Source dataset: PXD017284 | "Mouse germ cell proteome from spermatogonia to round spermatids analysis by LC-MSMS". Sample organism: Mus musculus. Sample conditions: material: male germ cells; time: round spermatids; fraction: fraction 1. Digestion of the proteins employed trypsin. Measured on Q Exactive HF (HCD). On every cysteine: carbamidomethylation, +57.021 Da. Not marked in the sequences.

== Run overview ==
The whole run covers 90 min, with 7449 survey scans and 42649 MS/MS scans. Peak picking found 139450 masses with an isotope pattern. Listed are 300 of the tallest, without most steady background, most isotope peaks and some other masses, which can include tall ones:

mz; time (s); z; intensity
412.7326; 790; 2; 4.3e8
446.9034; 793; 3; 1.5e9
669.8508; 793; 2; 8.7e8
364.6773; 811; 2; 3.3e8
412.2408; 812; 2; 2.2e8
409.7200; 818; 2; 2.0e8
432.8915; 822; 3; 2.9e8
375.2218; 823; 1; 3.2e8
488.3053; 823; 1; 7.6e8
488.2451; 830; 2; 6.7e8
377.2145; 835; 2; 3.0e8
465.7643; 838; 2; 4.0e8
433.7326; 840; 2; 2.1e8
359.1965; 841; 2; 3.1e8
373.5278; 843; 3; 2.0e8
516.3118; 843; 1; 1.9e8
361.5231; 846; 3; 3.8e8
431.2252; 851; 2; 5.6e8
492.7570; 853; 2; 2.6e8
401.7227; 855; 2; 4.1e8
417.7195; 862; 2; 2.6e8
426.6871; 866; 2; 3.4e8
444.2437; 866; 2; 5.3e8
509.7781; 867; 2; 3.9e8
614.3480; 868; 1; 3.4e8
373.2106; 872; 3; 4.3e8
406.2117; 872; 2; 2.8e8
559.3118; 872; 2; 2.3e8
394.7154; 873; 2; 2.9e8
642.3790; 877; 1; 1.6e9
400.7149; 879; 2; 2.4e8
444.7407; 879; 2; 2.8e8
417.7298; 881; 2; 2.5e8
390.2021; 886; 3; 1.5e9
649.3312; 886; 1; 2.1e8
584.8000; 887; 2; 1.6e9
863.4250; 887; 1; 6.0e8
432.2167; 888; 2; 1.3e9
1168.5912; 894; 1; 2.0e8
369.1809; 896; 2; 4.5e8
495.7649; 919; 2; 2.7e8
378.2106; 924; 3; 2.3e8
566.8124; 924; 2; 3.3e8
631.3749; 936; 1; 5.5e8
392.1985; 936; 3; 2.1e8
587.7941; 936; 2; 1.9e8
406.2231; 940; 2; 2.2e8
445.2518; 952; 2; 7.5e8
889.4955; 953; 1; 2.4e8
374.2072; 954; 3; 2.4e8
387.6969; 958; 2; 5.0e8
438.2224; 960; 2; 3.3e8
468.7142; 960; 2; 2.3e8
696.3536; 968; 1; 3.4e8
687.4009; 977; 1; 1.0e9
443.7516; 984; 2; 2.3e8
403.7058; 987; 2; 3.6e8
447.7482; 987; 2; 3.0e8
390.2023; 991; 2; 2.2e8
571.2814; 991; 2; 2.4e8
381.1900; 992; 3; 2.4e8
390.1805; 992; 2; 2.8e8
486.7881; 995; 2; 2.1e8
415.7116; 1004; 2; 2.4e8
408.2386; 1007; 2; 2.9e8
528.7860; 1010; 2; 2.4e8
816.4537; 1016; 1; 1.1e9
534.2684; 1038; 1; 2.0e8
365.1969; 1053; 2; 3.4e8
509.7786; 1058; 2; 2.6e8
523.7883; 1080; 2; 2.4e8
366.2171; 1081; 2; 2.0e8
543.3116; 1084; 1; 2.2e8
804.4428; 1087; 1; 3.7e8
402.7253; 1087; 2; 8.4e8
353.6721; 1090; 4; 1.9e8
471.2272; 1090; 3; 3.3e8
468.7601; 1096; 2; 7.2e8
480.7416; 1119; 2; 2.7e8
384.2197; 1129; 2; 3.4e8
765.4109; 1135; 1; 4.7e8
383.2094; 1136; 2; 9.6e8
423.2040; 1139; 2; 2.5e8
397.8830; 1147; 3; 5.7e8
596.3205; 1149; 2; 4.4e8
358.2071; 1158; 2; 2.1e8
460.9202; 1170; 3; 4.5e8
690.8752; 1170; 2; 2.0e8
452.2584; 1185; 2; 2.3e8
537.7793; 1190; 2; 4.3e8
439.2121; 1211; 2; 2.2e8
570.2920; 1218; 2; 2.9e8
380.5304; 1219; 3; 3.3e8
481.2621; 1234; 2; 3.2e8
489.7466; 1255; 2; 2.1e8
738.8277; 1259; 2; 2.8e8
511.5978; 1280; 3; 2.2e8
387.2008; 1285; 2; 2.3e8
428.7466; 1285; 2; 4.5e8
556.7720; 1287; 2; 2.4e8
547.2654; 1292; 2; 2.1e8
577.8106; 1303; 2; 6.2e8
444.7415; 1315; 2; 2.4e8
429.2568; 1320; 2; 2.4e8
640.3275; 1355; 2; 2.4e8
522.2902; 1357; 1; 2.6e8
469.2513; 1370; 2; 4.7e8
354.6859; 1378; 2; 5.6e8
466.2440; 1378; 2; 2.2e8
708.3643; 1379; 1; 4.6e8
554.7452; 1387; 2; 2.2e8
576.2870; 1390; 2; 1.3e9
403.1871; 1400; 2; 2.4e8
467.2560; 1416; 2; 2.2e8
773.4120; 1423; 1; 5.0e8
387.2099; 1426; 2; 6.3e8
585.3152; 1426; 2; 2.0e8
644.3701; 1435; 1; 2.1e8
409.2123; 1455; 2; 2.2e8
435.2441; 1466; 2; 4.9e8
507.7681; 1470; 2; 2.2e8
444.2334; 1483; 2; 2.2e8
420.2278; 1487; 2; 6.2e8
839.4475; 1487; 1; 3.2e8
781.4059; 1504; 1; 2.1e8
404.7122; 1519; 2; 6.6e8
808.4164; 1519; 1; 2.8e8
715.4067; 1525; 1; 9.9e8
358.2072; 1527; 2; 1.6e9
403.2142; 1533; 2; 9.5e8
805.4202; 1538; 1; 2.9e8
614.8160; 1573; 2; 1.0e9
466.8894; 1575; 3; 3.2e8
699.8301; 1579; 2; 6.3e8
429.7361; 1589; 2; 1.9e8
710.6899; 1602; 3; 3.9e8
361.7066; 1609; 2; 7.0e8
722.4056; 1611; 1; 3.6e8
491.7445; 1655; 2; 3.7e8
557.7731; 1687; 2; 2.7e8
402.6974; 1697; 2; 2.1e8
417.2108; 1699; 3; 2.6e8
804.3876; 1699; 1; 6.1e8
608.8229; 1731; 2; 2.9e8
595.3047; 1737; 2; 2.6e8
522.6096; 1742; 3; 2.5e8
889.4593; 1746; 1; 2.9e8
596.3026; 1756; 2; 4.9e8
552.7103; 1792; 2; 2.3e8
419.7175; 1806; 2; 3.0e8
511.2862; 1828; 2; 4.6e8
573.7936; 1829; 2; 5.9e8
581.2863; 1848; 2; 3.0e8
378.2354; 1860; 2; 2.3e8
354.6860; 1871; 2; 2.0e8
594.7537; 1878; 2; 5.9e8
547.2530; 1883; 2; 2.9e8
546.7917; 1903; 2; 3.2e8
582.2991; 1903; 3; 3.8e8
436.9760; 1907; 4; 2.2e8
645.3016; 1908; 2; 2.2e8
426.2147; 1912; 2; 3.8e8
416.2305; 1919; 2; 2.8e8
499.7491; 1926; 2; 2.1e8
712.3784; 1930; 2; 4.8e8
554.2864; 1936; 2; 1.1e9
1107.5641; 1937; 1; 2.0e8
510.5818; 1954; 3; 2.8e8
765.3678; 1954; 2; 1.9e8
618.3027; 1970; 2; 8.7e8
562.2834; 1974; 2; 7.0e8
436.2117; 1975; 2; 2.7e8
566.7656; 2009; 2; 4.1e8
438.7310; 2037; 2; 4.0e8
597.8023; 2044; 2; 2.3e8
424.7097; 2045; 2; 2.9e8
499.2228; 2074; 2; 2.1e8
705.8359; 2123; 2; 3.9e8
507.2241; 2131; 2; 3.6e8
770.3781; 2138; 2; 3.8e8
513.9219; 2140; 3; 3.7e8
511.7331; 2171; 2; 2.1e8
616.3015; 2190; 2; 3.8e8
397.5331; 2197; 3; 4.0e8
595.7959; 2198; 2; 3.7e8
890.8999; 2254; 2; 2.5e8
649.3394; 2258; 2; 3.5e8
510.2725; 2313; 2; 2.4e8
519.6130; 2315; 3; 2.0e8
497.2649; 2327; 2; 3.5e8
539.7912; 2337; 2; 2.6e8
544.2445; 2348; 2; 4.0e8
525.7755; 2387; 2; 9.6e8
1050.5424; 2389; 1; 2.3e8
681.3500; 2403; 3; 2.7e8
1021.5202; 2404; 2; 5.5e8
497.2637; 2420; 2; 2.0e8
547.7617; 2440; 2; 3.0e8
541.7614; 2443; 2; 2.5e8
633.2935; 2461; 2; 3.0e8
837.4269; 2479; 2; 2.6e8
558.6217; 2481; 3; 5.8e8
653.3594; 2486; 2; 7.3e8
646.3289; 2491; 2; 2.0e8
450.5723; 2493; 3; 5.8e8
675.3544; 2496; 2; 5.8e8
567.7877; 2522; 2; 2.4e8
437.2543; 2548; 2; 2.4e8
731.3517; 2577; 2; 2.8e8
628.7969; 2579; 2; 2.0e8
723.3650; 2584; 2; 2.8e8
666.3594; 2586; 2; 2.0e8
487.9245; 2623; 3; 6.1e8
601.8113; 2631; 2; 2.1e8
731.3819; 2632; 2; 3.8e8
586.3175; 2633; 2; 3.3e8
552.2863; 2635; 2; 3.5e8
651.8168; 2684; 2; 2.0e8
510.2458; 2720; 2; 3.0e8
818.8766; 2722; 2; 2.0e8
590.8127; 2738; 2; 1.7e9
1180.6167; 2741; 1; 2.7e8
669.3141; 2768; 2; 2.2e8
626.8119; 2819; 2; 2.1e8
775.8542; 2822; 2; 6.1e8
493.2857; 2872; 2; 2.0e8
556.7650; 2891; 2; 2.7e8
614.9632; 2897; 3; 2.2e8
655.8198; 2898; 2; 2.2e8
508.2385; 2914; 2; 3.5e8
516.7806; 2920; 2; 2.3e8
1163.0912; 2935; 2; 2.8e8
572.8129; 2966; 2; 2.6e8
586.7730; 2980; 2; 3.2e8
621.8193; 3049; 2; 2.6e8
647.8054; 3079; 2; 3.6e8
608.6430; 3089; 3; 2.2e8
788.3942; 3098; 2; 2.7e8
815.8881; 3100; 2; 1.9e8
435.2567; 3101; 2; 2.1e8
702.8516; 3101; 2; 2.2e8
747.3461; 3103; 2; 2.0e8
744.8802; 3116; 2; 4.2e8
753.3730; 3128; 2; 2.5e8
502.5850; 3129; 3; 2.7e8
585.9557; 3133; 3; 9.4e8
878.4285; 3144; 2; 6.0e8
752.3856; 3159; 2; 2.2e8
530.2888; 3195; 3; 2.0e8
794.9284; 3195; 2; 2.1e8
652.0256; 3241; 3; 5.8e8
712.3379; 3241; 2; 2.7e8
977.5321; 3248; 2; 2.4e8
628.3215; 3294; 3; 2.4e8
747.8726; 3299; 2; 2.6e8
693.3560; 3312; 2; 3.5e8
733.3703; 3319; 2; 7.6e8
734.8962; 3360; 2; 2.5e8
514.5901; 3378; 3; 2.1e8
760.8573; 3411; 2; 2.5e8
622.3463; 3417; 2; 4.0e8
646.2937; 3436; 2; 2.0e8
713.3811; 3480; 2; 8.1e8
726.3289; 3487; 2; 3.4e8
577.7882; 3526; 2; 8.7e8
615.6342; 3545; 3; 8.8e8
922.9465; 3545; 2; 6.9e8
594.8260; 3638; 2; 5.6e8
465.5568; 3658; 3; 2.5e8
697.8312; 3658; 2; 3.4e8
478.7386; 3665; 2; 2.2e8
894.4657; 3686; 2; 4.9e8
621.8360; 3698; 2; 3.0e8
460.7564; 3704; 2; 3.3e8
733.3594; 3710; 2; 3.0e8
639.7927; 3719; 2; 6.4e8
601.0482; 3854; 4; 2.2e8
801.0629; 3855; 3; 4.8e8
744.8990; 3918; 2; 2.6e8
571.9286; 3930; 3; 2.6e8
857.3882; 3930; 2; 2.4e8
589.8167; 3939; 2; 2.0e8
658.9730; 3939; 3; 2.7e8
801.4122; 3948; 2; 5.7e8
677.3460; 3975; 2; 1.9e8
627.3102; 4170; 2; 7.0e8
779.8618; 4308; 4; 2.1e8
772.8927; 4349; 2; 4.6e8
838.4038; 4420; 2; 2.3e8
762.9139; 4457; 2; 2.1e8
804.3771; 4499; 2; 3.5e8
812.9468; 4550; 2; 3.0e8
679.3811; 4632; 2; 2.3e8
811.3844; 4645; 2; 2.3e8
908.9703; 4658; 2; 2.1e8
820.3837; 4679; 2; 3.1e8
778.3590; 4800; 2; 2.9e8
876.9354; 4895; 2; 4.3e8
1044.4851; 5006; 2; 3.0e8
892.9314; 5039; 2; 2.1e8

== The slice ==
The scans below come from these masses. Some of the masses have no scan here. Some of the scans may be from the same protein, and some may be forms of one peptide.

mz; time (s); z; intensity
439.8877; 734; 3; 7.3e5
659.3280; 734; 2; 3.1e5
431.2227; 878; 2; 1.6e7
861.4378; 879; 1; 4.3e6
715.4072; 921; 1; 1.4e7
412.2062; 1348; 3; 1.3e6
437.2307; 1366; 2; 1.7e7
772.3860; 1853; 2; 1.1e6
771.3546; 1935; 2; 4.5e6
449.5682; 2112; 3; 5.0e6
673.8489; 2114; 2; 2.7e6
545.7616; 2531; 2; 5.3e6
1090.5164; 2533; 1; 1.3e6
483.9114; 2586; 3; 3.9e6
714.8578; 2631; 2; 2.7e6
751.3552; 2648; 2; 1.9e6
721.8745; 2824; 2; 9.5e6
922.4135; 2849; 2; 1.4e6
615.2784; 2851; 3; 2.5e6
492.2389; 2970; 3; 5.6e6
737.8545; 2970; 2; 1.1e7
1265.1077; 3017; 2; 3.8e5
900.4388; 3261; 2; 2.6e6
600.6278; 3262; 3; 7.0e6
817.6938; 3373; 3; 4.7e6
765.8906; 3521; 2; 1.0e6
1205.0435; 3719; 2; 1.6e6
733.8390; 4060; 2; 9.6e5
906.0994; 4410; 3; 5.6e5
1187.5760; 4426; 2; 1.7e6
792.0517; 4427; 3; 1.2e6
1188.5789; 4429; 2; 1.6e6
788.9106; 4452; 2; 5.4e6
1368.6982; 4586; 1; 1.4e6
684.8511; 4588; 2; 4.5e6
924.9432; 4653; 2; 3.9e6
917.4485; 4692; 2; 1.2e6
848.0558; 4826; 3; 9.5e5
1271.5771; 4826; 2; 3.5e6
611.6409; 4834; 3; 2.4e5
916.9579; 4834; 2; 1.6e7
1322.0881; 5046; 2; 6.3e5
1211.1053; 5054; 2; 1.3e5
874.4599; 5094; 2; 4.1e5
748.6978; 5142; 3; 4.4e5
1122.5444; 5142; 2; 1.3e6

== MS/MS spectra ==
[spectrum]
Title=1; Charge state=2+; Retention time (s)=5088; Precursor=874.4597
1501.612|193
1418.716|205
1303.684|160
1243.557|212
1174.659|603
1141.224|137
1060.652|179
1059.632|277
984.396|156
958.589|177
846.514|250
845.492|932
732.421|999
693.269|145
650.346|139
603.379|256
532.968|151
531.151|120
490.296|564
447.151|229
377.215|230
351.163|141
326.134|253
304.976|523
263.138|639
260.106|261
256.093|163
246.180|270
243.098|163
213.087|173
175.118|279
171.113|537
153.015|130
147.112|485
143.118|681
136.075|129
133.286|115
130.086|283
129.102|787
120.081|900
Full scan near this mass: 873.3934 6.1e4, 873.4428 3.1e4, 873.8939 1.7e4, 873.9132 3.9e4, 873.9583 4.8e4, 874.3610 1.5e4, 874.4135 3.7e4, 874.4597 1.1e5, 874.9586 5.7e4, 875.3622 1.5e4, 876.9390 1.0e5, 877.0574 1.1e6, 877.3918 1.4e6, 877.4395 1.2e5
Possible peptides: unidentified

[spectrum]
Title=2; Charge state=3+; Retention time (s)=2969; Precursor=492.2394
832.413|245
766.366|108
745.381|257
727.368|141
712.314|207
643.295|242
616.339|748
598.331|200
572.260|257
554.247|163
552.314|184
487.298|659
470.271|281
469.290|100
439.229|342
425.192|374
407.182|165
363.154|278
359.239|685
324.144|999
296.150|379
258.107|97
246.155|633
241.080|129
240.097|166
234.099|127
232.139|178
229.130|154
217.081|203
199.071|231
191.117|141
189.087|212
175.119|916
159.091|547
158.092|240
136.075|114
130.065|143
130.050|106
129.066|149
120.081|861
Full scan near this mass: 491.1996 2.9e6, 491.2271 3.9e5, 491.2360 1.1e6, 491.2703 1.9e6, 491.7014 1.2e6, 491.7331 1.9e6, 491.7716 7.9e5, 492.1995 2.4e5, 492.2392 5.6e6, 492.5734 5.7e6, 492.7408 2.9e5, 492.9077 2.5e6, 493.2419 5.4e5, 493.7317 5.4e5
Possible peptides:
* HWTFASEEQLAR [firm]
From: Cyclin-H (Ccnh, Q61458)
Fragment assignments:
175.119 → y1
246.155 → y2
359.239 → y3
487.298 → y4
616.339 → y5
745.381 → y6
832.413 → y7
324.144 → b2
425.192 → b3
572.260 → b4
643.295 → b5
158.092 → y1-NH3
229.130 → y2-NH3
470.271 → y4-NH3
598.331 → y5-H2O
727.368 → y6-H2O
407.182 → b3-H2O
554.247 → b4-H2O
712.314 → b6-H2O
296.150 → a2
189.087 → internal SE-CO
199.071 → internal SE-H2O
217.081 → internal SE
240.097 → internal EQ-H2O
258.107 → internal EQ
120.081 → imm F
159.091 → imm W

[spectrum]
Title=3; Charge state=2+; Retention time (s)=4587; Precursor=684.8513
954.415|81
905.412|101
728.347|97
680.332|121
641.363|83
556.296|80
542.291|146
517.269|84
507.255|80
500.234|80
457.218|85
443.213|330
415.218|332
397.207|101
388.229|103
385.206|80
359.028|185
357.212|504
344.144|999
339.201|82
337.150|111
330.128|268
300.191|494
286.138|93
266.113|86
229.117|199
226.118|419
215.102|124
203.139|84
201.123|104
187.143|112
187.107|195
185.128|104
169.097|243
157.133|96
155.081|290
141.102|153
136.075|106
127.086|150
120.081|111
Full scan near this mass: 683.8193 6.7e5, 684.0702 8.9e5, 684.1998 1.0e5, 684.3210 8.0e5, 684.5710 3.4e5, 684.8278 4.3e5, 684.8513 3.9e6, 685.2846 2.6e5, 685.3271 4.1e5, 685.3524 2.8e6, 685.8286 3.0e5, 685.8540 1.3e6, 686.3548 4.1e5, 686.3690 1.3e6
Possible peptides:
* LDDVLGDVGQGPAL [firm]
From: O-phosphoseryl-tRNA(Sec) selenium transferase (Sepsecs, Q6P6M7)
Fragment assignments:
203.139 → y2
300.191 → y3
357.212 → y4
542.291 → y6
641.363 → y7
229.117 → b2
344.144 → b3
443.213 → b4
556.296 → b5
728.347 → b7
185.128 → y2-H2O
339.201 → y4-H2O
201.123 → a2
415.218 → a4
127.086 → internal GP-CO
141.102 → internal PA-CO
155.081 → internal GP
169.097 → internal PA
187.107 → internal DV-CO
215.102 → internal DV
226.118 → internal GPA
286.138 → internal LGD
330.128 → internal DDV
385.206 → internal DVLG

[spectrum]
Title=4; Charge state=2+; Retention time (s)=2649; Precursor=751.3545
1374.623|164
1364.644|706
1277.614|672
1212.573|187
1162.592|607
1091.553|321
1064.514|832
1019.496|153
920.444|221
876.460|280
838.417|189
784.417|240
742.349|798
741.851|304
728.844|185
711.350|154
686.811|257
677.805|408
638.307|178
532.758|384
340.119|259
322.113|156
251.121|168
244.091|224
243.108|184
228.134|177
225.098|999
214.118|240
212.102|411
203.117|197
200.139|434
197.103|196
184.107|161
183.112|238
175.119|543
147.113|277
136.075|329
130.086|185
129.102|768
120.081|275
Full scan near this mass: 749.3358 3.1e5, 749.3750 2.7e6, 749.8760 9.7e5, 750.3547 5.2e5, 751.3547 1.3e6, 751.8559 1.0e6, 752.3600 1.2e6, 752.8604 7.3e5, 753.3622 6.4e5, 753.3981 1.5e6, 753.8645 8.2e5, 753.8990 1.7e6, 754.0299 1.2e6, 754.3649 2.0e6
Possible peptides:
* HSN[+0.9840]ASQSLCEIVR [firm]
From: Serine/threonine-protein phosphatase 6 regulatory subunit 3 (Ppp6r3, Q922D4)
Fragment assignments:
175.119 → y1
876.460 → y7
1091.553 → y9
1162.592 → y10
1277.614 → y11
1364.644 → y12
225.098 → b2
322.113 → b3-H2O
197.103 → a2
742.349 → p-H2O²⁺

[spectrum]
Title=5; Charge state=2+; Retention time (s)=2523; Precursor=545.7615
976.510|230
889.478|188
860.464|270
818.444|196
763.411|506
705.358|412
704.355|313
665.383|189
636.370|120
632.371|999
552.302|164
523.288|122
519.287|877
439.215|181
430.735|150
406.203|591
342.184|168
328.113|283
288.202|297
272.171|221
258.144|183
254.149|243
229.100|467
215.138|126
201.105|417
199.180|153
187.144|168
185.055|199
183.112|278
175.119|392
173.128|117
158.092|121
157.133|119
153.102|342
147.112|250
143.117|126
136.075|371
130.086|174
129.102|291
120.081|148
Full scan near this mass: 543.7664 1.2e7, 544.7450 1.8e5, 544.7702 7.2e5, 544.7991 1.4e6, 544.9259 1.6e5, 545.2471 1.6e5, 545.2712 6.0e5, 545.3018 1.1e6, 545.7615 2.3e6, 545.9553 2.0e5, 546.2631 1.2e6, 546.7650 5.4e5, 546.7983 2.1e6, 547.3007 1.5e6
Possible peptides:
* DDPMLLSSGR [firm]
From: Protein-L-isoaspartate(D-aspartate) O-methyltransferase (Pcmt1, P23506)
Fragment assignments:
175.119 → y1
406.203 → y4
519.287 → y5
632.371 → y6
763.411 → y7
860.464 → y8
430.735 → y8²⁺
328.113 → b3
158.092 → y1-NH3
342.184 → internal PML

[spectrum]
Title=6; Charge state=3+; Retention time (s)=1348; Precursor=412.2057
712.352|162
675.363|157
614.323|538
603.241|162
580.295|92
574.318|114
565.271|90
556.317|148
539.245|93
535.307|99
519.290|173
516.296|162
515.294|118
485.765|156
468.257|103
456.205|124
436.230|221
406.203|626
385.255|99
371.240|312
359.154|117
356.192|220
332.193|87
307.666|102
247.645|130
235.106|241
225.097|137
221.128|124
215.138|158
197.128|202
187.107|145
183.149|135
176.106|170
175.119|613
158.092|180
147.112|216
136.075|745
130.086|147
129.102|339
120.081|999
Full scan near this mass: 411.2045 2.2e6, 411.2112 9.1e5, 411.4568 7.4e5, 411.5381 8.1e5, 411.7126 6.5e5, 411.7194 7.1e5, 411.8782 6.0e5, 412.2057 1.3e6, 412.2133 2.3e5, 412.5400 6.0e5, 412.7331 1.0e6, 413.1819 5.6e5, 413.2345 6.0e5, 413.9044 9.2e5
Relative to scan 5, the neutral mass is about 144.09 Da heavier. Recurring here: that scan's y1, y4 and y5.
Possible peptides:
* KDDPM[+15.9949]LLSSGR [firm]
From: Protein-L-isoaspartate(D-aspartate) O-methyltransferase (Pcmt1, P23506)
Fragment assignments:
175.119 → y1
406.203 → y4
519.290 → y5
359.154 → b3
456.205 → b4
603.241 → b5
158.092 → y1-NH3
539.245 → b5-CH4SO

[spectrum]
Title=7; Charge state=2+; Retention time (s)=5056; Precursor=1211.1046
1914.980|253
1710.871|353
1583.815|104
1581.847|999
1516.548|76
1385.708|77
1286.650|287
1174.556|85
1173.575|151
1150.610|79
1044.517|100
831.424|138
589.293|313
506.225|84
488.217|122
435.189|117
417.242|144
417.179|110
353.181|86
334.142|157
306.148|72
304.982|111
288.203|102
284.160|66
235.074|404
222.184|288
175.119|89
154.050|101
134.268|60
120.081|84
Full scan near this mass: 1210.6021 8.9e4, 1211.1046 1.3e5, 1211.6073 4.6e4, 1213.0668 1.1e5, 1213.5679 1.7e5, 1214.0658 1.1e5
Possible peptides:
* SM[+15.9949]VTAGFEPVVIENVLEGDELR with an M+1 precursor [firm]
From: O-phosphoseryl-tRNA(Sec) selenium transferase (Sepsecs, Q6P6M7)
Fragment assignments:
175.119 → y1
288.203 → y2
417.242 → y3
589.293 → y5
831.424 → y7
1044.517 → y9
1173.575 → y10
1286.650 → y11
1385.708 → y12
1581.847 → y14
1710.871 → y15
1914.980 → y17
235.074 → b2
334.142 → b3
435.189 → b4
506.225 → b5
417.179 → b4-H2O
488.217 → b5-H2O
306.148 → a3
120.081 → imm F

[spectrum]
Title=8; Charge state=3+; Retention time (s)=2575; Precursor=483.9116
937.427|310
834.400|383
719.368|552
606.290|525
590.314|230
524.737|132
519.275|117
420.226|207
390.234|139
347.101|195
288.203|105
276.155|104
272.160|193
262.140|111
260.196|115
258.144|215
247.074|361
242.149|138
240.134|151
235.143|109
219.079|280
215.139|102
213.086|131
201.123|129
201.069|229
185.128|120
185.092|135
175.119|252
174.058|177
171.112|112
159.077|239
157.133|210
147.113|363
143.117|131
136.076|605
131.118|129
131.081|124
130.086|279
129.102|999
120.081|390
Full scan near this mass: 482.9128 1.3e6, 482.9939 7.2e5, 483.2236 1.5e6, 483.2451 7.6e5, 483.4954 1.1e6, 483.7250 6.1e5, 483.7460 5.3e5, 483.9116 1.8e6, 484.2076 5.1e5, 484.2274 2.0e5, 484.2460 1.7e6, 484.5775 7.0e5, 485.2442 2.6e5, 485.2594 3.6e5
Possible peptides:
* TGLLQSMEAEKDK [firm]
From: Calcium-binding and coiled-coil domain-containing protein 1 (Calcoco1, Q8CGU1)
Fragment assignments:
147.113 → y1
262.140 → y2
390.234 → y3
519.275 → y4
590.314 → y5
937.427 → y8
159.077 → b2
272.160 → b3
129.102 → y1-H2O
130.086 → y1-NH3
524.737 → y9-NH3²⁺
131.081 → a2

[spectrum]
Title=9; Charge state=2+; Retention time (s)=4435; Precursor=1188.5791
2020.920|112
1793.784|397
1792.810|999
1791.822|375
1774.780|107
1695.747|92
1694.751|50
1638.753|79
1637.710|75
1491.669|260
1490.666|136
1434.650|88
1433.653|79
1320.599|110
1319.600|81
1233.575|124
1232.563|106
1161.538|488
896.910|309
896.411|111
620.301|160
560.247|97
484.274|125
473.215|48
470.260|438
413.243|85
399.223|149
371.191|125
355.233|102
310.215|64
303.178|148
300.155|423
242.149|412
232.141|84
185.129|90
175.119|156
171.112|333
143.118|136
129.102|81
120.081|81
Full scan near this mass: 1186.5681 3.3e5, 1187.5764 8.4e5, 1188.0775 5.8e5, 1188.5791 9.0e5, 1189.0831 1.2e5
Possible peptides:
* AVAIDLPGFGNSAPSEEVSTEAGR with an M+2 precursor [firm]
From: Protein ABHD14A (Abhd14a, Q922Q6)
Fragment assignments:
175.119 → y1
232.141 → y2
303.178 → y3
620.301 → y6
1161.538 → y11
1232.563 → y12
1319.600 → y13
1433.653 → y14
1490.666 → y15
1637.710 → y16
1694.751 → y17
1791.822 → y18
896.411 → y18²⁺
171.112 → b2
242.149 → b3
355.233 → b4
470.260 → b5
1774.780 → y18-NH3
1638.753 → b17-NH3
143.118 → a2
185.129 → internal AI
300.155 → internal AID
399.223 → internal VAID
473.215 → internal PGFGN
560.247 → internal PGFGNS
120.081 → imm F
896.910 → y18²⁺ 13C
1233.575 → y12 13C
1320.599 → y13 13C
1434.650 → y14 13C
1491.669 → y15 13C
1695.747 → y17 13C
1792.810 → y18 13C

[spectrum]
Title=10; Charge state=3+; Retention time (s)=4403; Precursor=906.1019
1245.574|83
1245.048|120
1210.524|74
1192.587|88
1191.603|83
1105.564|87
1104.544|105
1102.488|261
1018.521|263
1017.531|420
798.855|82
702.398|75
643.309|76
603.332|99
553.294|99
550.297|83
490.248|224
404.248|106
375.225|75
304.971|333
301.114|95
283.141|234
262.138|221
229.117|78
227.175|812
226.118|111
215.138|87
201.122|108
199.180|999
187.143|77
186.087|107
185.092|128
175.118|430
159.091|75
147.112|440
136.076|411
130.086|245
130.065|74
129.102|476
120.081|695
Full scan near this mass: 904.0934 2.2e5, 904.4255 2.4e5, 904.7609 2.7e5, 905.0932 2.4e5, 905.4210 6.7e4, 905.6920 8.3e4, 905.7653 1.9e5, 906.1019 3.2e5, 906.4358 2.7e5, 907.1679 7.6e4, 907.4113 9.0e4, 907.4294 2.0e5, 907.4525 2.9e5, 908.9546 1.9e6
Possible peptides:
* ILFYNDEQDKEQSSPSMVLDIDK with an M+2 precursor [good]
From: Rho-associated protein kinase 1 (Rock1, P70335)
Fragment assignments:
147.112 → y1
262.138 → y2
375.225 → y3
490.248 → y4
603.332 → y5
702.398 → y6
1017.531 → y9
1104.544 → y10
1191.603 → y11
227.175 → b2
129.102 → y1-H2O
130.086 → y1-NH3
199.180 → a2
185.092 → internal SP
201.122 → internal LD-CO
229.117 → internal LD
643.309 → internal PSMVLD
120.081 → imm F
136.076 → imm Y

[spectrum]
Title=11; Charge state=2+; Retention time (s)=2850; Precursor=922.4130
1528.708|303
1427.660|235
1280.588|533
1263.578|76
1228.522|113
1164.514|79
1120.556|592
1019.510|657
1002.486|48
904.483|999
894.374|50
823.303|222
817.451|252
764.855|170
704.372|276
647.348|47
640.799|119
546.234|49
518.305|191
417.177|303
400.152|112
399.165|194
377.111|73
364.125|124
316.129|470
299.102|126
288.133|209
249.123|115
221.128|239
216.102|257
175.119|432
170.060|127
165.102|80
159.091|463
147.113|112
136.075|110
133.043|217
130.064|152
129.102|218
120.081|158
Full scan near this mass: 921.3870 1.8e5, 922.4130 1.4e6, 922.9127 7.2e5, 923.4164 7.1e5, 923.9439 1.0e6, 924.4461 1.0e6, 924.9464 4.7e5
Possible peptides:
* WETFCTN[+0.9840]SLGETNKR [firm]
From: Serine/threonine-protein phosphatase 6 regulatory subunit 3 (Ppp6r3, Q922D4)
Fragment assignments:
175.119 → y1
518.305 → y4
647.348 → y5
704.372 → y6
817.451 → y7
904.483 → y8
1019.510 → y9
1120.556 → y10
1280.588 → y11
640.799 → y11²⁺
1427.660 → y12
1528.708 → y13
764.855 → y13²⁺
316.129 → b2
417.177 → b3
1002.486 → y9-NH3
399.165 → b3-H2O
546.234 → b4-H2O
288.133 → a2
221.128 → internal TF-CO
249.123 → internal TF
377.111 → internal CTN[+0.9840]
120.081 → imm F
133.043 → imm C(cam)
159.091 → imm W

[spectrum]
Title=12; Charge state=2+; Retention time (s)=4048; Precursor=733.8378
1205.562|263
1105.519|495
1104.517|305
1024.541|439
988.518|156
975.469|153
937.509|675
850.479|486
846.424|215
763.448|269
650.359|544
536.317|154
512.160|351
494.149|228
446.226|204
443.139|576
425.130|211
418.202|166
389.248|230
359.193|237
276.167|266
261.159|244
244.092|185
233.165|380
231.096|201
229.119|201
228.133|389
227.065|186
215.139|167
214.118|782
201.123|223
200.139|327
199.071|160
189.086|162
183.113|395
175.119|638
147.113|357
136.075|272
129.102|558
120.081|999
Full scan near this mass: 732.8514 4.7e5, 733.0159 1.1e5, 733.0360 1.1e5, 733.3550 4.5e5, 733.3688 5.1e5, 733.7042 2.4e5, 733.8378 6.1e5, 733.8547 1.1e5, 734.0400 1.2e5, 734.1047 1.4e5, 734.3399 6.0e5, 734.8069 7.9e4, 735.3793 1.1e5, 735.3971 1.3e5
Possible peptides:
* [-17.0265]-QDDTSSSINFLTR [firm]
From: DNA polymerase beta (Polb, Q8K409)
Fragment assignments:
175.119 → y1
276.167 → y2
389.248 → y3
536.317 → y4
650.359 → y5
763.448 → y6
850.479 → y7
937.509 → y8
1024.541 → y9
227.065 → b2
443.139 → b4
425.130 → b4-H2O
512.160 → b5-H2O
199.071 → a2
183.113 → internal SI-H2O
189.086 → internal TS
200.139 → internal IN-CO
201.123 → internal SI
215.139 → internal LT
228.133 → internal IN
233.165 → internal FL-CO
261.159 → internal FL
120.081 → imm F

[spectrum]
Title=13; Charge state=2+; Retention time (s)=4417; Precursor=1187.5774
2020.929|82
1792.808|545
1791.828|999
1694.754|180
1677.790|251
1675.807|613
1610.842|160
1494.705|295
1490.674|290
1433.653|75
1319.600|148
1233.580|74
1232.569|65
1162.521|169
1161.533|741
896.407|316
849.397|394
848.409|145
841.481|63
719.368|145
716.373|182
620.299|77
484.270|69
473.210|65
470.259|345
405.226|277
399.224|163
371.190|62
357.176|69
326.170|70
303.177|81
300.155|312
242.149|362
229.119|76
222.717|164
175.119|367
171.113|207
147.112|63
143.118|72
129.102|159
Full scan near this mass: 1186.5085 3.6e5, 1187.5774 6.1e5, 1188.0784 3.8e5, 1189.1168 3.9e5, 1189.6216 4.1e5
Possible peptides:
* AVAIDLPGFGNSAPSEEVSTEAGR [firm]
From: Protein ABHD14A (Abhd14a, Q922Q6)
Fragment assignments:
175.119 → y1
303.177 → y3
620.299 → y6
719.368 → y7
848.409 → y8
1161.533 → y11
1232.569 → y12
1319.600 → y13
1433.653 → y14
1490.674 → y15
1694.754 → y17
1791.828 → y18
896.407 → y18²⁺
171.113 → b2
242.149 → b3
470.259 → b5
143.118 → a2
229.119 → internal ID
300.155 → internal AID
326.170 → internal DLP
399.224 → internal VAID
473.210 → internal PGFGN
1233.580 → y12 13C

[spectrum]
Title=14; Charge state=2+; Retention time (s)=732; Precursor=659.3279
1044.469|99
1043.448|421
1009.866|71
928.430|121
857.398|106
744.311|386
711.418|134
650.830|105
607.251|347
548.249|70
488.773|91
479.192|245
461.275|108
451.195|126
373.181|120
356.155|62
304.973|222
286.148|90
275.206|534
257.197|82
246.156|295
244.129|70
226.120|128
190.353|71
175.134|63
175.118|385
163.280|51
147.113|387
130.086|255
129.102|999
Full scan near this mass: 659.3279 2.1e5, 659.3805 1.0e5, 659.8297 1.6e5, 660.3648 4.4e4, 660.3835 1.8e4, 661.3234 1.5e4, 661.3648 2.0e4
Possible peptides:
* [-17.0265]-QETHQHLADKK [firm]
From: Small ribosomal subunit protein uS5m (Mrps5, Q99N87)
Fragment assignments:
147.113 → y1
275.206 → y2
461.275 → y4
711.418 → y6
488.773 → y8²⁺
479.192 → b4
607.251 → b5
744.311 → b6
857.398 → b7
928.430 → b8
129.102 → y1-H2O
130.086 → y1-NH3
257.197 → y2-H2O
451.195 → a4
244.129 → internal DK

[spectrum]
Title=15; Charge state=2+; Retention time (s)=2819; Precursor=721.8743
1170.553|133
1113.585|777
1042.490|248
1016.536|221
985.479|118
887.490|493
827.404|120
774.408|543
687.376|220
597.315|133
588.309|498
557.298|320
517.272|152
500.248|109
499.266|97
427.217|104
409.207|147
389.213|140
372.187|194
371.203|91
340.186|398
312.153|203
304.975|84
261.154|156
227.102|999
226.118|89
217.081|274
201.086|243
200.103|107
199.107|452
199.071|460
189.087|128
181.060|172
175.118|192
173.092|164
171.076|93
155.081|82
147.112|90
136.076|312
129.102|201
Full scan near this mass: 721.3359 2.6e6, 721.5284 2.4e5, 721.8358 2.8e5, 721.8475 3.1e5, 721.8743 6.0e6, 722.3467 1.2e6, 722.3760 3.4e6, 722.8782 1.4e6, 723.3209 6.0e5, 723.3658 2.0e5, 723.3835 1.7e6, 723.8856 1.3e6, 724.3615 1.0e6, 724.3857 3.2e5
Possible peptides:
* ESLPELSVAQQNK [firm]
From: COP9 signalosome complex subunit 7b (Cops7b, Q8BV13)
Fragment assignments:
147.112 → y1
261.154 → y2
389.213 → y3
517.272 → y4
588.309 → y5
687.376 → y6
774.408 → y7
887.490 → y8
1016.536 → y9
1113.585 → y10
557.298 → y10²⁺
217.081 → b2
427.217 → b4
129.102 → y1-H2O
371.203 → y3-H2O
372.187 → y3-NH3
500.248 → y4-NH3
199.071 → b2-H2O
312.153 → b3-H2O
409.207 → b4-H2O
189.087 → a2
199.107 → internal PE-CO
200.103 → internal AQ
227.102 → internal PE
340.186 → internal LPE

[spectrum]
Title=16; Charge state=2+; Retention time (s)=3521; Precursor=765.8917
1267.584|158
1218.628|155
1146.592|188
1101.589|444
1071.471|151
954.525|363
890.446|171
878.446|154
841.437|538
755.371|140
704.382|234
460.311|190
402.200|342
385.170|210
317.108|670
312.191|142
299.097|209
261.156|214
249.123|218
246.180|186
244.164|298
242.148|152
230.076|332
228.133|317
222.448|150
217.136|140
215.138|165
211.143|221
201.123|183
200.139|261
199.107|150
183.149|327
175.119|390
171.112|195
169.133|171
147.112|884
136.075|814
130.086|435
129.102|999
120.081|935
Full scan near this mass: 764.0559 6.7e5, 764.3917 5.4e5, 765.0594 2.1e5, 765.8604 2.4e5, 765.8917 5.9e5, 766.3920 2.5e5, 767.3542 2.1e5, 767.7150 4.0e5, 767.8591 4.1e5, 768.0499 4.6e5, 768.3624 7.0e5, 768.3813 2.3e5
Possible peptides:
* SN[+0.9840]NIFLHEDLTVK [tentative]
* SNN[+0.9840]IFLHEDLTVK [tentative]
From: Serine/threonine-protein kinase B-raf (Braf, P28028)
Fragment assignments (best match):
147.112 → y1
246.180 → y2
460.311 → y4
704.382 → y6
841.437 → y7
954.525 → y8
1101.589 → y9
317.108 → b3
1071.471 → b9
129.102 → y1-H2O
130.086 → y1-NH3
299.097 → b3-H2O
1267.584 → b11-H2O
200.139 → internal NI-CO
201.123 → internal TV
215.138 → internal LT
228.133 → internal NI
230.076 → internal N[+0.9840]N
120.081 → imm F

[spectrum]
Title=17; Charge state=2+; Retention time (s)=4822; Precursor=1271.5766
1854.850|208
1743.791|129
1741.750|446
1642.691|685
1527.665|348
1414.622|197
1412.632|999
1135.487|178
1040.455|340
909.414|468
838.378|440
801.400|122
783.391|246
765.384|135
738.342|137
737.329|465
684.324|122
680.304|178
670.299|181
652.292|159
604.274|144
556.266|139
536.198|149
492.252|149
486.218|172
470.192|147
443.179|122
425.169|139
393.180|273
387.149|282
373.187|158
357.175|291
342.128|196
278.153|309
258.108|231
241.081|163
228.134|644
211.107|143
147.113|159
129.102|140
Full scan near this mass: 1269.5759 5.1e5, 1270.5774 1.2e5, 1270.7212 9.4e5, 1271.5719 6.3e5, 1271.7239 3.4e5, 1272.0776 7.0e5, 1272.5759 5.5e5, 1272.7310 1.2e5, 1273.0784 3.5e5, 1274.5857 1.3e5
Possible peptides:
* VQEETTLVDDPFQMATGGMVDMK [firm]
From: Splicing factor C9orf78 homolog (Q3TQI7)
Fragment assignments:
147.113 → y1
278.153 → y2
393.180 → y3
492.252 → y4
680.304 → y6
737.329 → y7
838.378 → y8
909.414 → y9
1040.455 → y10
1412.632 → y13
1527.665 → y14
1642.691 → y15
1741.750 → y16
1854.850 → y17
228.134 → b2
357.175 → b3
486.218 → b4
801.400 → b7
129.102 → y1-H2O
211.107 → b2-NH3
670.299 → b6-H2O
783.391 → b7-H2O
258.108 → internal QE
373.187 → internal PFQ
387.149 → internal QEE

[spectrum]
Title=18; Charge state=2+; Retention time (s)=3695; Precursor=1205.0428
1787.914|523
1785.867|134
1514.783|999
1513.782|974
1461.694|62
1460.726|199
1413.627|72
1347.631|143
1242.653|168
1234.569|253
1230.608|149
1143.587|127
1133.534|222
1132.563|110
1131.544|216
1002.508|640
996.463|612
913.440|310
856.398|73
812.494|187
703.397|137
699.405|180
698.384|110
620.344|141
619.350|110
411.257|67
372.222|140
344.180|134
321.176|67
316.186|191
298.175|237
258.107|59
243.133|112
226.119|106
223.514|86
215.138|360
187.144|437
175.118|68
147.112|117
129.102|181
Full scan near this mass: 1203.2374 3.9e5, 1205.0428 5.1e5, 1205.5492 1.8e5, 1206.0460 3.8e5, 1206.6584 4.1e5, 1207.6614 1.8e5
Possible peptides:
* GAESSGDMDVLLTHPNFTSESSK [good]
From: DNA polymerase beta (Polb, Q8K409)
Fragment assignments:
147.112 → y1
321.176 → y3
996.463 → y9
1133.534 → y10
1234.569 → y11
1347.631 → y12
1460.726 → y13
258.107 → b3
1413.627 → b14
129.102 → y1-H2O

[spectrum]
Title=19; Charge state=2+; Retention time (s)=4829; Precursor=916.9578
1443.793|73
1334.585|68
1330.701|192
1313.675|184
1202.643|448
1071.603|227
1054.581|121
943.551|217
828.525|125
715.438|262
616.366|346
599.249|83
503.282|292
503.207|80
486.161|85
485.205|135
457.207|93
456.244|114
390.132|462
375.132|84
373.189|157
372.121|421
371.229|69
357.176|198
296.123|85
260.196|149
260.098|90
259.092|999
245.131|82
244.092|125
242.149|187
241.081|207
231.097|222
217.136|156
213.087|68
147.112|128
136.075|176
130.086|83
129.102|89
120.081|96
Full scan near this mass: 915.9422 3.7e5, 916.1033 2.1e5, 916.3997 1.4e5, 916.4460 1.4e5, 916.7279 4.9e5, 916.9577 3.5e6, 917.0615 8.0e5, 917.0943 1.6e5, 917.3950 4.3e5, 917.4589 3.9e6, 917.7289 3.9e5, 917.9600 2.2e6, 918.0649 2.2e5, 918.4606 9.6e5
Possible peptides:
* EEMLQMQDIVLNEIK [firm]
From: DNA polymerase beta (Polb, Q8K409)
Fragment assignments:
147.112 → y1
260.196 → y2
503.282 → y4
616.366 → y5
715.438 → y6
828.525 → y7
943.551 → y8
1071.603 → y9
1202.643 → y10
1330.701 → y11
1443.793 → y12
259.092 → b2
390.132 → b3
129.102 → y1-H2O
130.086 → y1-NH3
371.229 → y3-H2O
1054.581 → y9-NH3
1313.675 → y11-NH3
241.081 → b2-H2O
372.121 → b3-H2O
485.205 → b4-H2O
231.097 → a2
217.136 → internal ML-CO
242.149 → internal LQ
244.092 → internal QD
245.131 → internal ML
357.176 → internal QDI
373.189 → internal MLQ
375.132 → internal MQD
456.244 → internal QDIV

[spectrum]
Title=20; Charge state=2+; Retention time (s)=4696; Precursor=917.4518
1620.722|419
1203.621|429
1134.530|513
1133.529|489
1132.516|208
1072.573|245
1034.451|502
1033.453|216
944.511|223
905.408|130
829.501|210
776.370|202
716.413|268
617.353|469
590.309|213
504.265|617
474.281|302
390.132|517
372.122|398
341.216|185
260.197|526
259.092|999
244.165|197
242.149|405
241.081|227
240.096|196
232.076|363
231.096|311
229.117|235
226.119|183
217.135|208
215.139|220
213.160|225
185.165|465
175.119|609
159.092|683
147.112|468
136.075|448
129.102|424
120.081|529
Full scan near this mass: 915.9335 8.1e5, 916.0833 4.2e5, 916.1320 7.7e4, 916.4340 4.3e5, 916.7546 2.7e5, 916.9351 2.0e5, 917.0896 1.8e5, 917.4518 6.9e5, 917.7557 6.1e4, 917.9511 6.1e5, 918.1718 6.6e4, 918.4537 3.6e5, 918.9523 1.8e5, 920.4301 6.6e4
Relative to scan 19, the neutral mass is about 0.99 Da heavier. Recurring here: scan 19's b2, b3, y1 and y2. Shifted by that mass: scan 19's y4 to 504.265, y5 to 617.353, y6 to 716.413, y7 to 829.501, y9 to 1072.573.
Possible peptides:
* EEMLQMQDIVLN[+0.9840]EIK [good]
From: DNA polymerase beta (Polb, Q8K409)
Fragment assignments:
147.112 → y1
260.197 → y2
504.265 → y4
617.353 → y5
716.413 → y6
829.501 → y7
1072.573 → y9
1203.621 → y10
259.092 → b2
390.132 → b3
129.102 → y1-H2O
241.081 → b2-H2O
372.122 → b3-H2O
231.096 → a2

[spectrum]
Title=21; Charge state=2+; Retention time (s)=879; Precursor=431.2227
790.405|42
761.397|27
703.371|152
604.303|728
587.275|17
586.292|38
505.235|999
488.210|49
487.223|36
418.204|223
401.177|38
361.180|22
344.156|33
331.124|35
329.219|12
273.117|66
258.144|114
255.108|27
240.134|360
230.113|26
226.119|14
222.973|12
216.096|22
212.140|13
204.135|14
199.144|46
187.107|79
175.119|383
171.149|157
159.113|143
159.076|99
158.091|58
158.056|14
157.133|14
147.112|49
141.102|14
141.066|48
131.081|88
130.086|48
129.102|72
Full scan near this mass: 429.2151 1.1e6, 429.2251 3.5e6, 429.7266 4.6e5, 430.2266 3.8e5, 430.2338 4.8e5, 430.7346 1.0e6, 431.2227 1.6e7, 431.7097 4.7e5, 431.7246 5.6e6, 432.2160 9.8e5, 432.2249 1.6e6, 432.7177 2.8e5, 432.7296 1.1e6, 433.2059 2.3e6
Possible peptides:
* ASVVSGADR [firm]
From: O-phosphoseryl-tRNA(Sec) selenium transferase (Sepsecs, Q6P6M7)
Fragment assignments:
175.119 → y1
361.180 → y3
418.204 → y4
505.235 → y5
604.303 → y6
703.371 → y7
790.405 → y8
159.076 → b2
258.144 → b3
158.091 → y1-NH3
273.117 → y2-NH3
344.156 → y3-NH3
401.177 → y4-NH3
487.223 → y5-H2O
488.210 → y5-NH3
586.292 → y6-H2O
587.275 → y6-NH3
141.066 → b2-H2O
240.134 → b3-H2O
131.081 → a2
159.113 → internal SV-CO
171.149 → internal VV-CO
187.107 → internal SV
199.144 → internal VV
216.096 → internal SGA
331.124 → internal SGAD

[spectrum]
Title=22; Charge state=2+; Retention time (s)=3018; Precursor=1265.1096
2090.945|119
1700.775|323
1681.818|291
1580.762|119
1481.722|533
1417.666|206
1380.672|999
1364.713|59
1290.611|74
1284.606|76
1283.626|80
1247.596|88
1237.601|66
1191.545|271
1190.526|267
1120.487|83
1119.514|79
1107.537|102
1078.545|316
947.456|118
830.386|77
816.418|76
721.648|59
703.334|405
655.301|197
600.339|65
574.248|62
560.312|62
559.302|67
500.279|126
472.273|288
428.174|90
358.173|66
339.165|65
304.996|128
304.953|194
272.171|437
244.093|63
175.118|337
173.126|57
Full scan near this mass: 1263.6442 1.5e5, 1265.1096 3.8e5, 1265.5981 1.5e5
Possible peptides:
* SSSIDGSNVTVTPGPGEQTVDVEPR with an M+1 precursor [good]
From: Isoform 2 of Transcriptional-regulating factor 1 (Trerf1, Q8BXJ2-2) (or a close relative)
Fragment assignments:
175.118 → y1
272.171 → y2
500.279 → y4
1283.626 → y12
1380.672 → y13
1481.722 → y14
1580.762 → y15
1681.818 → y16
244.093 → b3-H2O
1284.606 → b14-H2O
358.173 → internal GSNV

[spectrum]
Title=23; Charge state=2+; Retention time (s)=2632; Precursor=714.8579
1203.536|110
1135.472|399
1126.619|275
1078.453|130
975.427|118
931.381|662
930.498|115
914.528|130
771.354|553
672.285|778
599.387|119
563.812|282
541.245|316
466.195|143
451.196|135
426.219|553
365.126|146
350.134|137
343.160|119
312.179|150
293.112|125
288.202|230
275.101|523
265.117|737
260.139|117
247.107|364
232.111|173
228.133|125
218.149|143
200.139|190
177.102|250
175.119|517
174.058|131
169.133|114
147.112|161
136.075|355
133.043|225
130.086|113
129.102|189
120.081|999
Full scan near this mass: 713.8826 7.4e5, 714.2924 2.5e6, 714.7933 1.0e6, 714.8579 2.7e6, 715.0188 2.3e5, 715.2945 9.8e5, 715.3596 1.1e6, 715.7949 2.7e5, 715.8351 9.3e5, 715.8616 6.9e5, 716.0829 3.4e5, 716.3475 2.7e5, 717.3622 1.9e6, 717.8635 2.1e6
Possible peptides:
* [+42.0106]-MEPVADRELQAK [good]
From: EF-hand calcium-binding domain-containing protein 10 (Efcab10, Q9D581)
Fragment assignments:
147.112 → y1
218.149 → y2
930.498 → y8
1126.619 → y10
563.812 → y10²⁺
174.058 → b1
129.102 → y1-H2O
130.086 → y1-NH3
200.139 → y2-H2O
275.101 → a2

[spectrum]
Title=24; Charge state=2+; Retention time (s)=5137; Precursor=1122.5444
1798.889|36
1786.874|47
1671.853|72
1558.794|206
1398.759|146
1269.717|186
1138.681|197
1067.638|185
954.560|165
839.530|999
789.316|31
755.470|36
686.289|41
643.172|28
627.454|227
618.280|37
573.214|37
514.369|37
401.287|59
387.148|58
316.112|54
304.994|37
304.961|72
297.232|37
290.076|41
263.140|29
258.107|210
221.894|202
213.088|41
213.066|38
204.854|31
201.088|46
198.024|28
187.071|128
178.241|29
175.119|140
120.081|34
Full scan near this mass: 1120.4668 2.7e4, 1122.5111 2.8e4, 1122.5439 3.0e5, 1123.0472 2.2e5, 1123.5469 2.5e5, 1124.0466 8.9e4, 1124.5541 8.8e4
Possible peptides:
* GEAAEDLCEMALDPDLLLLR [firm]
From: Cell cycle and apoptosis regulator protein 2 (Ccar2, Q8VDP4)
Fragment assignments:
175.119 → y1
401.287 → y3
514.369 → y4
627.454 → y5
839.530 → y7
954.560 → y8
1067.638 → y9
1138.681 → y10
1269.717 → y11
1398.759 → y12
1558.794 → y13
1671.853 → y14
187.071 → b2
258.107 → b3
573.214 → b6
686.289 → b7
201.088 → internal EA
213.088 → internal DP
316.112 → internal AED
387.148 → internal AAED

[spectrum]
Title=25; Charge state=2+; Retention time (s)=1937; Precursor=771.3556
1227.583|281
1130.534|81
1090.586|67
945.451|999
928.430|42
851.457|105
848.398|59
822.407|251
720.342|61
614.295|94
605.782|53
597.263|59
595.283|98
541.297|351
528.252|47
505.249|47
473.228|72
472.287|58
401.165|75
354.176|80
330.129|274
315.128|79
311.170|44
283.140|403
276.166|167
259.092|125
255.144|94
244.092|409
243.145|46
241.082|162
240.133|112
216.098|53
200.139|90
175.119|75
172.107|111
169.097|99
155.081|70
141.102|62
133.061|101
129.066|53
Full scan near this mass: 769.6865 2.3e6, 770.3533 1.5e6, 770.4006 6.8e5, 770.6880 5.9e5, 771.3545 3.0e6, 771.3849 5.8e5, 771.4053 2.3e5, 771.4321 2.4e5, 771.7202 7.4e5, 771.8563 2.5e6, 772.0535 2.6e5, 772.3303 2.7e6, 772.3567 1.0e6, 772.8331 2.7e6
Possible peptides:
* N[+0.9840]QAPGQPGASQWGSR [good]
From: DAZ-associated protein 1 (Dazap1, Q9JII5)
Fragment assignments:
175.119 → y1
505.249 → y4
720.342 → y6
848.398 → y8
945.451 → y9
473.228 → y9²⁺
1130.534 → y11
1227.583 → y12
614.295 → y12²⁺
244.092 → b2
315.128 → b3
597.263 → b6
928.430 → y9-NH3
528.252 → y10-H2O²⁺
605.782 → y12-NH3²⁺
216.098 → a2
129.066 → internal GA
141.102 → internal AP-CO
155.081 → internal PG
169.097 → internal AP
283.140 → internal PGQ
354.176 → internal QAPG

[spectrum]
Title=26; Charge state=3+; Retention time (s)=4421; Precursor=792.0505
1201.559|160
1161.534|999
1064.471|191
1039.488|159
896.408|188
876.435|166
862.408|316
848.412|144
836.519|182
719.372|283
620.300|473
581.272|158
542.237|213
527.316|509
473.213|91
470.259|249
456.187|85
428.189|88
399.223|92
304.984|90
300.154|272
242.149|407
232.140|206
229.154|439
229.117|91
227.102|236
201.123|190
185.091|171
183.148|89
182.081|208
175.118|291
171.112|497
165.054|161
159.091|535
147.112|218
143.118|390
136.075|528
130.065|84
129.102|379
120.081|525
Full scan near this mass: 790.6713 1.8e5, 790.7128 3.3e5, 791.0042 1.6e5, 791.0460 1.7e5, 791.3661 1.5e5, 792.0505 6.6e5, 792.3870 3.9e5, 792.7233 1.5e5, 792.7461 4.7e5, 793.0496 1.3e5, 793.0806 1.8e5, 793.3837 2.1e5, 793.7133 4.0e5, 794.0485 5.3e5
The same neutral mass as scan 13, at another charge and at about the same time. Shared peaks include that scan's b3, b5, y1, y6, y7, y8, y11 and y18²⁺.
Possible peptides:
* AVAIDLPGFGNSAPSEEVSTEAGR [good]
From: Protein ABHD14A (Abhd14a, Q922Q6)
Fragment assignments:
175.118 → y1
232.140 → y2
620.300 → y6
719.372 → y7
848.412 → y8
1064.471 → y10
1161.534 → y11
581.272 → y11²⁺
896.408 → y18²⁺
171.112 → b2
242.149 → b3
470.259 → b5
143.118 → a2
185.091 → internal PS
201.123 → internal ID-CO
229.117 → internal ID
300.154 → internal AID
399.223 → internal VAID
473.213 → internal PGFGN
120.081 → imm F

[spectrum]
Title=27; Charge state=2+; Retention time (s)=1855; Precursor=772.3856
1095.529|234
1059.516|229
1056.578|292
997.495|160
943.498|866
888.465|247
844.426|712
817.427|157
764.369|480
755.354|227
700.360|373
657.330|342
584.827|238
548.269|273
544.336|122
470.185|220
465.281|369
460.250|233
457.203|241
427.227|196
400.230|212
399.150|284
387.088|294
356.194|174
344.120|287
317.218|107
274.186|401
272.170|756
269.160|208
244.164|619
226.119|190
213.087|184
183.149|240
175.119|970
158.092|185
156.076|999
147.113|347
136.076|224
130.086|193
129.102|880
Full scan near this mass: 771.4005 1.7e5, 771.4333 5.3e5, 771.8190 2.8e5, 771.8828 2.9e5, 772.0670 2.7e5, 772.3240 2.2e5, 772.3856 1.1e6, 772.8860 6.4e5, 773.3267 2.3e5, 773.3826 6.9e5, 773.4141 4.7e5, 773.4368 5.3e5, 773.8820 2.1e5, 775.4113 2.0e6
Possible peptides:
* ETAN[+0.9840]AIVSQQTPQR [good]
From: Replication factor C subunit 3 (Rfc3, Q8R323)
Fragment assignments:
175.119 → y1
400.230 → y3
844.426 → y7
943.498 → y8
1056.578 → y9
158.092 → y1-NH3
213.087 → b2-H2O
399.150 → b4-H2O
470.185 → b5-H2O

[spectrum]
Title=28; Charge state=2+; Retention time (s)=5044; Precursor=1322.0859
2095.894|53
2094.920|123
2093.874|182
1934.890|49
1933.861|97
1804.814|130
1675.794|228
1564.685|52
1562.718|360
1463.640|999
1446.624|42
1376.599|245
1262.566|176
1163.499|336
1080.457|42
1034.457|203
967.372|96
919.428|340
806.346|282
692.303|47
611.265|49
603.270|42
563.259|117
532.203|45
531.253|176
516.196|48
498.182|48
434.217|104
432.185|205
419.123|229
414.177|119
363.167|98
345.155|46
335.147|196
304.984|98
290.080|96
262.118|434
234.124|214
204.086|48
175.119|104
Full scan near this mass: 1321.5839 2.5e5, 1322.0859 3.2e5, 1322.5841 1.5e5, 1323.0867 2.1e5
Possible peptides: no confident match

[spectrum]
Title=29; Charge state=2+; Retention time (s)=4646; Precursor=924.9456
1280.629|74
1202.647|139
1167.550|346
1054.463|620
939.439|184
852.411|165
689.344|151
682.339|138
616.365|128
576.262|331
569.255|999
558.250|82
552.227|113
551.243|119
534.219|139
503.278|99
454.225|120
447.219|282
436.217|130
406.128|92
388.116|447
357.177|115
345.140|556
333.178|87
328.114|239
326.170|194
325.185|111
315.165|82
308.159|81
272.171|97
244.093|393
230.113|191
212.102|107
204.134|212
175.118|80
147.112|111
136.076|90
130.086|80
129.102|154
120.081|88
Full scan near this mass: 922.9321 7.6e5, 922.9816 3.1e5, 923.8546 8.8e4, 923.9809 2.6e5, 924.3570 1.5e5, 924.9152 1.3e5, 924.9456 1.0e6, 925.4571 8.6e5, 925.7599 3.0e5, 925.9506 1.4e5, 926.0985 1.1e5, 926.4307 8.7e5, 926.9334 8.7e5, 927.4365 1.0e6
Compared with scan 19, this peptide measures about 15.98 Da heavier. Shared peaks include that scan's y1, y4, y5 and y10.
Possible peptides:
* EEM[+15.9949]LQMQDIVLNEIK [fair]
From: DNA polymerase beta (Polb, Q8K409), if the peptide is right
Fragment assignments:
147.112 → y1
503.278 → y4
616.365 → y5
1202.647 → y10
406.128 → b3
129.102 → y1-H2O
130.086 → y1-NH3
388.116 → b3-H2O

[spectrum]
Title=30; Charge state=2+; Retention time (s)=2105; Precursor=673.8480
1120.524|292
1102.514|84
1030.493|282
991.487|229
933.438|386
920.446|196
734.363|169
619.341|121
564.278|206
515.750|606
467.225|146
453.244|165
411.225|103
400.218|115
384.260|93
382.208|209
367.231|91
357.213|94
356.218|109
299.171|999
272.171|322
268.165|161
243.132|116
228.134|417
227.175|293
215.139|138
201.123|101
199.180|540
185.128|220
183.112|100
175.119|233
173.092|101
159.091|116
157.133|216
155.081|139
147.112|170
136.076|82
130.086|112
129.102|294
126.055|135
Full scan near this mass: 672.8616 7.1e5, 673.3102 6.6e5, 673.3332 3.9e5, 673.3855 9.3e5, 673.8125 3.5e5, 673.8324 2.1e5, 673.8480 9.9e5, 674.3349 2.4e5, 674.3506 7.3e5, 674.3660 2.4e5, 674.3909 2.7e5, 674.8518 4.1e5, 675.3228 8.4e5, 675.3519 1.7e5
Possible peptides:
* ILEAWDTNEKK [firm]
From: Serine/threonine-protein phosphatase 6 regulatory subunit 3 (Ppp6r3, Q922D4)
Fragment assignments:
147.112 → y1
619.341 → y5
734.363 → y6
920.446 → y7
991.487 → y8
1120.524 → y9
227.175 → b2
356.218 → b3
129.102 → y1-H2O
130.086 → y1-NH3
1102.514 → y9-H2O
199.180 → a2
159.091 → imm W

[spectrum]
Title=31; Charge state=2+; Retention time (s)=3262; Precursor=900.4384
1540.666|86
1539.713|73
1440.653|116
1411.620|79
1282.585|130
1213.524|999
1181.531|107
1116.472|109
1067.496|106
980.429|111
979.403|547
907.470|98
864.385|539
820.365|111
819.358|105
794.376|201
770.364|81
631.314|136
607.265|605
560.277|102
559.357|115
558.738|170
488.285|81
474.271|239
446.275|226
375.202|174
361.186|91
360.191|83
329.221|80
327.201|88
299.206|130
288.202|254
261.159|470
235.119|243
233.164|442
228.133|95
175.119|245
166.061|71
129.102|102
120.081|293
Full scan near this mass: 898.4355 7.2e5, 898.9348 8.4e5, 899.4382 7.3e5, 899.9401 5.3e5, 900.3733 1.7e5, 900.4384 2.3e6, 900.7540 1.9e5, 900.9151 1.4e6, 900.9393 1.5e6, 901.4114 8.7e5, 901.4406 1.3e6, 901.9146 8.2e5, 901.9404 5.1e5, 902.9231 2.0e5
Possible peptides:
* IFVGGIPHN[+0.9840]CGETELR [firm]
From: DAZ-associated protein 1 (Dazap1, Q9JII5)
Fragment assignments:
175.119 → y1
288.202 → y2
864.385 → y7
979.403 → y8
1116.472 → y9
558.738 → y9²⁺
1213.524 → y10
607.265 → y10²⁺
1440.653 → y13
1539.713 → y14
770.364 → y14²⁺
261.159 → b2
474.271 → b5
1282.585 → b12
233.164 → a2
446.275 → a5
228.133 → internal GGI
235.119 → internal PH
327.201 → internal VGGI
361.186 → internal FVGG
120.081 → imm F

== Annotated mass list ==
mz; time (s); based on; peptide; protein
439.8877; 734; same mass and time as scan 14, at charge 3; [-17.0265]-QETHQHLADKK; Mrps5
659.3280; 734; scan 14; [-17.0265]-QETHQHLADKK; Mrps5
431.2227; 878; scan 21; ASVVSGADR; Sepsecs
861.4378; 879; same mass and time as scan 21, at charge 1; ASVVSGADR; Sepsecs
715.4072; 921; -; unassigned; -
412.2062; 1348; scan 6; KDDPM[+15.9949]LLSSGR; Pcmt1
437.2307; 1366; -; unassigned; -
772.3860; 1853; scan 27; ETAN[+0.9840]AIVSQQTPQR; Rfc3
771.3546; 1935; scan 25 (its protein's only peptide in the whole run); N[+0.9840]QAPGQPGASQWGSR; Dazap1 (rests on one peptide)
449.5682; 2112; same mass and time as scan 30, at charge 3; ILEAWDTNEKK; Ppp6r3
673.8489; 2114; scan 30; ILEAWDTNEKK; Ppp6r3
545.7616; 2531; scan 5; DDPMLLSSGR; Pcmt1
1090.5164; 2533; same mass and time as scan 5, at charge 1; DDPMLLSSGR; Pcmt1
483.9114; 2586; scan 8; TGLLQSMEAEKDK; Calcoco1
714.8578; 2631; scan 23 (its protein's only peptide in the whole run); [+42.0106]-MEPVADRELQAK; Efcab10 (rests on one peptide)
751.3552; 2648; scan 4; HSN[+0.9840]ASQSLCEIVR; Ppp6r3
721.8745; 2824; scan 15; ESLPELSVAQQNK; Cops7b
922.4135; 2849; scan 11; WETFCTN[+0.9840]SLGETNKR; Ppp6r3
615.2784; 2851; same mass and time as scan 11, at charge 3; WETFCTN[+0.9840]SLGETNKR; Ppp6r3
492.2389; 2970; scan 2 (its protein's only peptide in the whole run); HWTFASEEQLAR; Ccnh (rests on one peptide)
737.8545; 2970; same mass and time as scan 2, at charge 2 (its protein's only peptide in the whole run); HWTFASEEQLAR; Ccnh (rests on one peptide)
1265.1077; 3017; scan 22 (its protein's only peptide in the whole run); SSSIDGSNVTVTPGPGEQTVDVEPR with an M+1 precursor; Trerf1 (or a close relative) (rests on one peptide)
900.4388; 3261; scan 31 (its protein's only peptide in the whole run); IFVGGIPHN[+0.9840]CGETELR; Dazap1 (rests on one peptide)
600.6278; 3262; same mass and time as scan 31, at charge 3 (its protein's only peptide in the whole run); IFVGGIPHN[+0.9840]CGETELR; Dazap1 (rests on one peptide)
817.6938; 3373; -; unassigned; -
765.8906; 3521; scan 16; SN[+0.9840]NIFLHEDLTVK (site uncertain); Braf
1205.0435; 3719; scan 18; GAESSGDMDVLLTHPNFTSESSK; Polb
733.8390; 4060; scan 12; [-17.0265]-QDDTSSSINFLTR; Polb
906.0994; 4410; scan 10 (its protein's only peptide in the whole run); ILFYNDEQDKEQSSPSMVLDIDK with an M+2 precursor; Rock1 (rests on one peptide)
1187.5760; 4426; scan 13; AVAIDLPGFGNSAPSEEVSTEAGR; Abhd14a
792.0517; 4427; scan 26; AVAIDLPGFGNSAPSEEVSTEAGR; Abhd14a
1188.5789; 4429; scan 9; AVAIDLPGFGNSAPSEEVSTEAGR with an M+2 precursor; Abhd14a
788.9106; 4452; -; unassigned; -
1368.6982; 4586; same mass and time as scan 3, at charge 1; LDDVLGDVGQGPAL; Sepsecs
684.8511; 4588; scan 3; LDDVLGDVGQGPAL; Sepsecs
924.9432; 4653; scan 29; EEM[+15.9949]LQMQDIVLNEIK (uncertain); Polb, if the peptide is right
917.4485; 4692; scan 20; EEMLQMQDIVLN[+0.9840]EIK; Polb
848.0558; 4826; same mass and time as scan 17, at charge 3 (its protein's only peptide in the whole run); VQEETTLVDDPFQMATGGMVDMK; Splicing factor C9orf78 homolog (Q3TQI7) (rests on one peptide)
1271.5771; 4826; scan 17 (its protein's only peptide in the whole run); VQEETTLVDDPFQMATGGMVDMK; Splicing factor C9orf78 homolog (Q3TQI7) (rests on one peptide)
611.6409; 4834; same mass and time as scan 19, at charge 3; EEMLQMQDIVLNEIK; Polb
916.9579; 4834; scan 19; EEMLQMQDIVLNEIK; Polb
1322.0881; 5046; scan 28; unassigned; -
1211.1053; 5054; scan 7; SM[+15.9949]VTAGFEPVVIENVLEGDELR with an M+1 precursor; Sepsecs
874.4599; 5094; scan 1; unassigned; -
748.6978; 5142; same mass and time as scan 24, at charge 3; GEAAEDLCEMALDPDLLLLR; Ccar2
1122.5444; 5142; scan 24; GEAAEDLCEMALDPDLLLLR; Ccar2

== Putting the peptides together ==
- Scans 3, 7 and 21: 3 peptides of O-phosphoseryl-tRNA(Sec) selenium transferase (Sepsecs, Q6P6M7). These scans cover residues 178-199, 468-476 and 491-504 of its 504 residues.
- Scans 4, 11 and 30: 3 peptides of Serine/threonine-protein phosphatase 6 regulatory subunit 3 (Ppp6r3, Q922D4). These scans cover residues 208-220, 437-447 and 496-510 of its 844 residues.
- Scans 5 and 6: 2 peptides of Protein-L-isoaspartate(D-aspartate) O-methyltransferase (Pcmt1, P23506). These scans cover residues 125-135 of its 227 residues.
- Scans 12, 18, 19 and 20: 3 peptides of DNA polymerase beta (Polb, Q8K409). These scans cover residues 90-102, 153-167 and 184-206 of its 335 residues. Scan 29 may belong here too.
- Scans 25 and 31: 2 peptides of DAZ-associated protein 1 (Dazap1, Q9JII5). These scans cover residues 115-130 and 195-209 of its 406 residues.